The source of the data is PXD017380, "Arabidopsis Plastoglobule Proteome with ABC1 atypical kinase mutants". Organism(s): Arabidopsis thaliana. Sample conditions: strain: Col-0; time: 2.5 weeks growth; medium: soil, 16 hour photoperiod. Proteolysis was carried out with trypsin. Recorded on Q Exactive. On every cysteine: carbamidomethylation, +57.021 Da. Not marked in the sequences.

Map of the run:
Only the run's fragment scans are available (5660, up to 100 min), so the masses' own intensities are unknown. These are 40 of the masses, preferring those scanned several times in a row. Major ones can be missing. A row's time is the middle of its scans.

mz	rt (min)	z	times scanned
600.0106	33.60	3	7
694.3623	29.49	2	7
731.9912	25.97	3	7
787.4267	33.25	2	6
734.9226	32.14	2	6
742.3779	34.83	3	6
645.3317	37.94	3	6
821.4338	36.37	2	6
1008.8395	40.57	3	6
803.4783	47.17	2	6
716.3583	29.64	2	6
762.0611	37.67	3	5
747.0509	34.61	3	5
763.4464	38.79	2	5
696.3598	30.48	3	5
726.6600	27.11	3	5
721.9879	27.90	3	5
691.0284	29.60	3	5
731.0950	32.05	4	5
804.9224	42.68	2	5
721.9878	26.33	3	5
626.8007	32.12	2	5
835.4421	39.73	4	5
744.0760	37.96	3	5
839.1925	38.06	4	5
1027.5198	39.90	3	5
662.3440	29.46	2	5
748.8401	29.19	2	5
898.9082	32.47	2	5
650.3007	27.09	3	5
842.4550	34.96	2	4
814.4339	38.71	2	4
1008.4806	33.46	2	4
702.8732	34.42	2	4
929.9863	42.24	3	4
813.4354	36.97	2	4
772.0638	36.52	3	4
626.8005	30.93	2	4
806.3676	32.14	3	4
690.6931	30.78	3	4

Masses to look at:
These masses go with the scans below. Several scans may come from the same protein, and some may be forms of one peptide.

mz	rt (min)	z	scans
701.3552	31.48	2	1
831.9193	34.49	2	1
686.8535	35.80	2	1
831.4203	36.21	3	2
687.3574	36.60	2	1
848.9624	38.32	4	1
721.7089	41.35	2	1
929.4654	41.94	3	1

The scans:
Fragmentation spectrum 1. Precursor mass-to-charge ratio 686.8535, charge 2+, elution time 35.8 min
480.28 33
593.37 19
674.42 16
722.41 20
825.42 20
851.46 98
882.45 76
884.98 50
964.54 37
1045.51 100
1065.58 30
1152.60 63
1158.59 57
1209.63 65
What it could be:
1) YGSTLEELGLYK (0.99)
Annotated peaks: {"y4": 480.28, "y5": 593.37, "y6": 722.41, "y7": 851.46, "y8": 964.54, "y9": 1065.58, "y10": 1152.60, "y11": 1209.63, "b10-H2O": 1045.51}

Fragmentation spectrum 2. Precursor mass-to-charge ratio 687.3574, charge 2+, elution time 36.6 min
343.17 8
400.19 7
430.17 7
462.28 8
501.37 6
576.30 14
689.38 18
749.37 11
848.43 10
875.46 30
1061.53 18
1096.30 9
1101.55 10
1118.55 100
What it could be:
1) VGVGGEWLNDLSK (0.90)
Annotated peaks: {"y5": 576.30, "y6": 689.38, "y7": 875.46, "y9": 1061.53, "y10": 1118.55, "int(GGEW)": 430.17}

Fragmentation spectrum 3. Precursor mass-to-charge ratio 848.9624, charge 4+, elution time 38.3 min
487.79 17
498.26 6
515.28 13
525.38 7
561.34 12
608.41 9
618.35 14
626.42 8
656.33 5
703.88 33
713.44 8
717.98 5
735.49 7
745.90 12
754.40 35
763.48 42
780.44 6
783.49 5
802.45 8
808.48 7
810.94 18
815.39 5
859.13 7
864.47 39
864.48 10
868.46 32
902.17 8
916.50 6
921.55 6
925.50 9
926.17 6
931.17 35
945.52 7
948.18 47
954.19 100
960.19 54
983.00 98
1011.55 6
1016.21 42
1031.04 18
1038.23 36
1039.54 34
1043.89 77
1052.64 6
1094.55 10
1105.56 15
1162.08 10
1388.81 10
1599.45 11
What it could be: not identified

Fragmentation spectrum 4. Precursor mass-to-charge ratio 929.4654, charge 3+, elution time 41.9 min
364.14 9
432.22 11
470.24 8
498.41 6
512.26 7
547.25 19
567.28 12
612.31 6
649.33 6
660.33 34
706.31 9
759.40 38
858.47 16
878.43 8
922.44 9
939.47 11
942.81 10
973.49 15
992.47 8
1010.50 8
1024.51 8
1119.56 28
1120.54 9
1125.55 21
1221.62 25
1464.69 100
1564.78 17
What it could be:
1) TVWGNPANVANVVGGETFDVVLDNNGK (0.90)
Annotated peaks: {"y4": 432.22, "y5": 547.25, "y6": 660.33, "y7": 759.40, "y8": 858.47, "y9": 973.49, "y11": 1221.62, "y14": 1464.69, "b9": 939.47, "b10": 1010.50, "b9-NH3": 922.44}

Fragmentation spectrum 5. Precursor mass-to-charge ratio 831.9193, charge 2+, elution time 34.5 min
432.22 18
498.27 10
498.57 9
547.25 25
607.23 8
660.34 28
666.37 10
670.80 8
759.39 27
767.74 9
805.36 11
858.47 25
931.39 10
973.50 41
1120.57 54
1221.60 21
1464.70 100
Against scan 4, the neutral mass is about 1123.55 Da lighter. Recurring here: scan 4's y4, y5, y6, y7, y8, y9, y11 and y14.
What it could be:
1) VVGGETFDVVLDNNGK (0.99)
Annotated peaks: {"y4": 432.22, "y5": 547.25, "y6": 660.34, "y7": 759.39, "y8": 858.47, "y9": 973.50, "y10": 1120.57, "y11": 1221.60, "y14": 1464.70, "b8": 805.36}

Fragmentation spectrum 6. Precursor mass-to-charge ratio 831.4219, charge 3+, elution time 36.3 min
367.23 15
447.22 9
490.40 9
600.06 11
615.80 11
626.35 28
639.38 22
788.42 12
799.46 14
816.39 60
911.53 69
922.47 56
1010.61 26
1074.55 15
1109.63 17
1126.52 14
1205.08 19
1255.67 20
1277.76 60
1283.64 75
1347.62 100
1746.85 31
What it could be: unassigned

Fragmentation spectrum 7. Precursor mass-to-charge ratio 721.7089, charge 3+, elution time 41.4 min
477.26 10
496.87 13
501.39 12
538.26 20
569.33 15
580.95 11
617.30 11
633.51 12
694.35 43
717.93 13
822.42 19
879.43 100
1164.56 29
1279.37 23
What it could be:
1) LVDQLPSVFGEVGQGVSEFR (0.90)
Annotated peaks: {"y4": 538.26, "y6": 694.35, "y7": 822.42, "y8": 879.43, "y11": 1164.56, "b5": 569.33, "int(PSVFGE)": 617.30}

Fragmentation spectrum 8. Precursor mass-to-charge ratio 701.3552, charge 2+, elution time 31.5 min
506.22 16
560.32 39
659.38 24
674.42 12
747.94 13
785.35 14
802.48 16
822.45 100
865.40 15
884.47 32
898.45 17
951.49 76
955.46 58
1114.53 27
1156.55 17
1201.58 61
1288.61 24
What it could be:
1) LSSYEYVSQGLR (0.99)
Annotated peaks: {"y5": 560.32, "y6": 659.38, "y7": 822.45, "y8": 951.49, "y10": 1201.58, "y11": 1288.61}

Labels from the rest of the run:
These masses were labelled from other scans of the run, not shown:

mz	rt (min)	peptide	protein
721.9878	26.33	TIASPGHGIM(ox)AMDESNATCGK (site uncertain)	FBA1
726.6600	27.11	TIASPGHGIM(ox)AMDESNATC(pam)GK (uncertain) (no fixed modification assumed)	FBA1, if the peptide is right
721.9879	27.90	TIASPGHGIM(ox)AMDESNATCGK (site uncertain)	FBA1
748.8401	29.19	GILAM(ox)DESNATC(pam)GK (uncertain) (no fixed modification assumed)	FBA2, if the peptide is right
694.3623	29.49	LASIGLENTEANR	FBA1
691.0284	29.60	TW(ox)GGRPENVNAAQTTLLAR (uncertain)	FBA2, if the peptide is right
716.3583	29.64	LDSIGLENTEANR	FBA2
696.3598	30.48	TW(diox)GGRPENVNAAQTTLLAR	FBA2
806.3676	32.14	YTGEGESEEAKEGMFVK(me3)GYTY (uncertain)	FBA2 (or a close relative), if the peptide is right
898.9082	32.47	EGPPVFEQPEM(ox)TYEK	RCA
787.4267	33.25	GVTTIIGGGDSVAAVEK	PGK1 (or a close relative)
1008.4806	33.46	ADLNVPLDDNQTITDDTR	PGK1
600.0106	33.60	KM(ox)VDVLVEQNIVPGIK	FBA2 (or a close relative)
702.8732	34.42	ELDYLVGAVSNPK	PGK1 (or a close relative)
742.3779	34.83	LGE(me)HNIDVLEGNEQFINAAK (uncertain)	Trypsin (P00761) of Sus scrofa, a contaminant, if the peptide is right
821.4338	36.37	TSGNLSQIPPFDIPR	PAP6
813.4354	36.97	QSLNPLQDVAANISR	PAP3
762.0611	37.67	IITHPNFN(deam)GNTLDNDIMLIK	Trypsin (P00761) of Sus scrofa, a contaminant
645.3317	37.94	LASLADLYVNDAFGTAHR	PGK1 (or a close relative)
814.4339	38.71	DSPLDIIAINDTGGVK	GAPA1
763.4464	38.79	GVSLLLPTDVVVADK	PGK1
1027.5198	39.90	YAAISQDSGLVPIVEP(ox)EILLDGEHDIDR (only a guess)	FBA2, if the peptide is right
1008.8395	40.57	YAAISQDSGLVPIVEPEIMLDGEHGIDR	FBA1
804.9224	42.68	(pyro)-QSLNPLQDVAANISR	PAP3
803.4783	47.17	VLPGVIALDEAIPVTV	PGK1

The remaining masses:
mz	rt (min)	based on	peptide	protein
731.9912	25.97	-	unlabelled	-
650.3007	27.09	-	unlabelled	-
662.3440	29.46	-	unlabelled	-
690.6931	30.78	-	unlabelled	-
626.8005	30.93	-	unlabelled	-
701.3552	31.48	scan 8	LSSYEYVSQGLR	RCA
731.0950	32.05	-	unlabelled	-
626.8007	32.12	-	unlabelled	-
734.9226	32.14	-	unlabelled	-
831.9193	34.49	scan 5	VVGGETFDVVLDNNGK	CSP41A
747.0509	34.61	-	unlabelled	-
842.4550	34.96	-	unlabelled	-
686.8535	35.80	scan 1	YGSTLEELGLYK	CYP38
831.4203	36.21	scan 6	unlabelled	-
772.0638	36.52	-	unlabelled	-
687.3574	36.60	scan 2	VGVGGEWLNDLSK	At5g05200
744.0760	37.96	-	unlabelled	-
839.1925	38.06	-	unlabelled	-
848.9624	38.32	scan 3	unlabelled	-
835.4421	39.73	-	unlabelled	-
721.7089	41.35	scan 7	LVDQLPSVFGEVGQGVSEFR	Initiation factor 4F subunit (DUF1350) (Q9M236)
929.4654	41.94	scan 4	TVWGNPANVANVVGGETFDVVLDNNGK	CSP41A
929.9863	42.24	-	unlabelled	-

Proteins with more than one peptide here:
- Scans 4 and 5: 2 peptides of Chloroplast stem-loop binding protein of 41 kDa a, chloroplastic (CSP41A, Q9LYA9). These scans cover residues 141-167 of its 406 residues.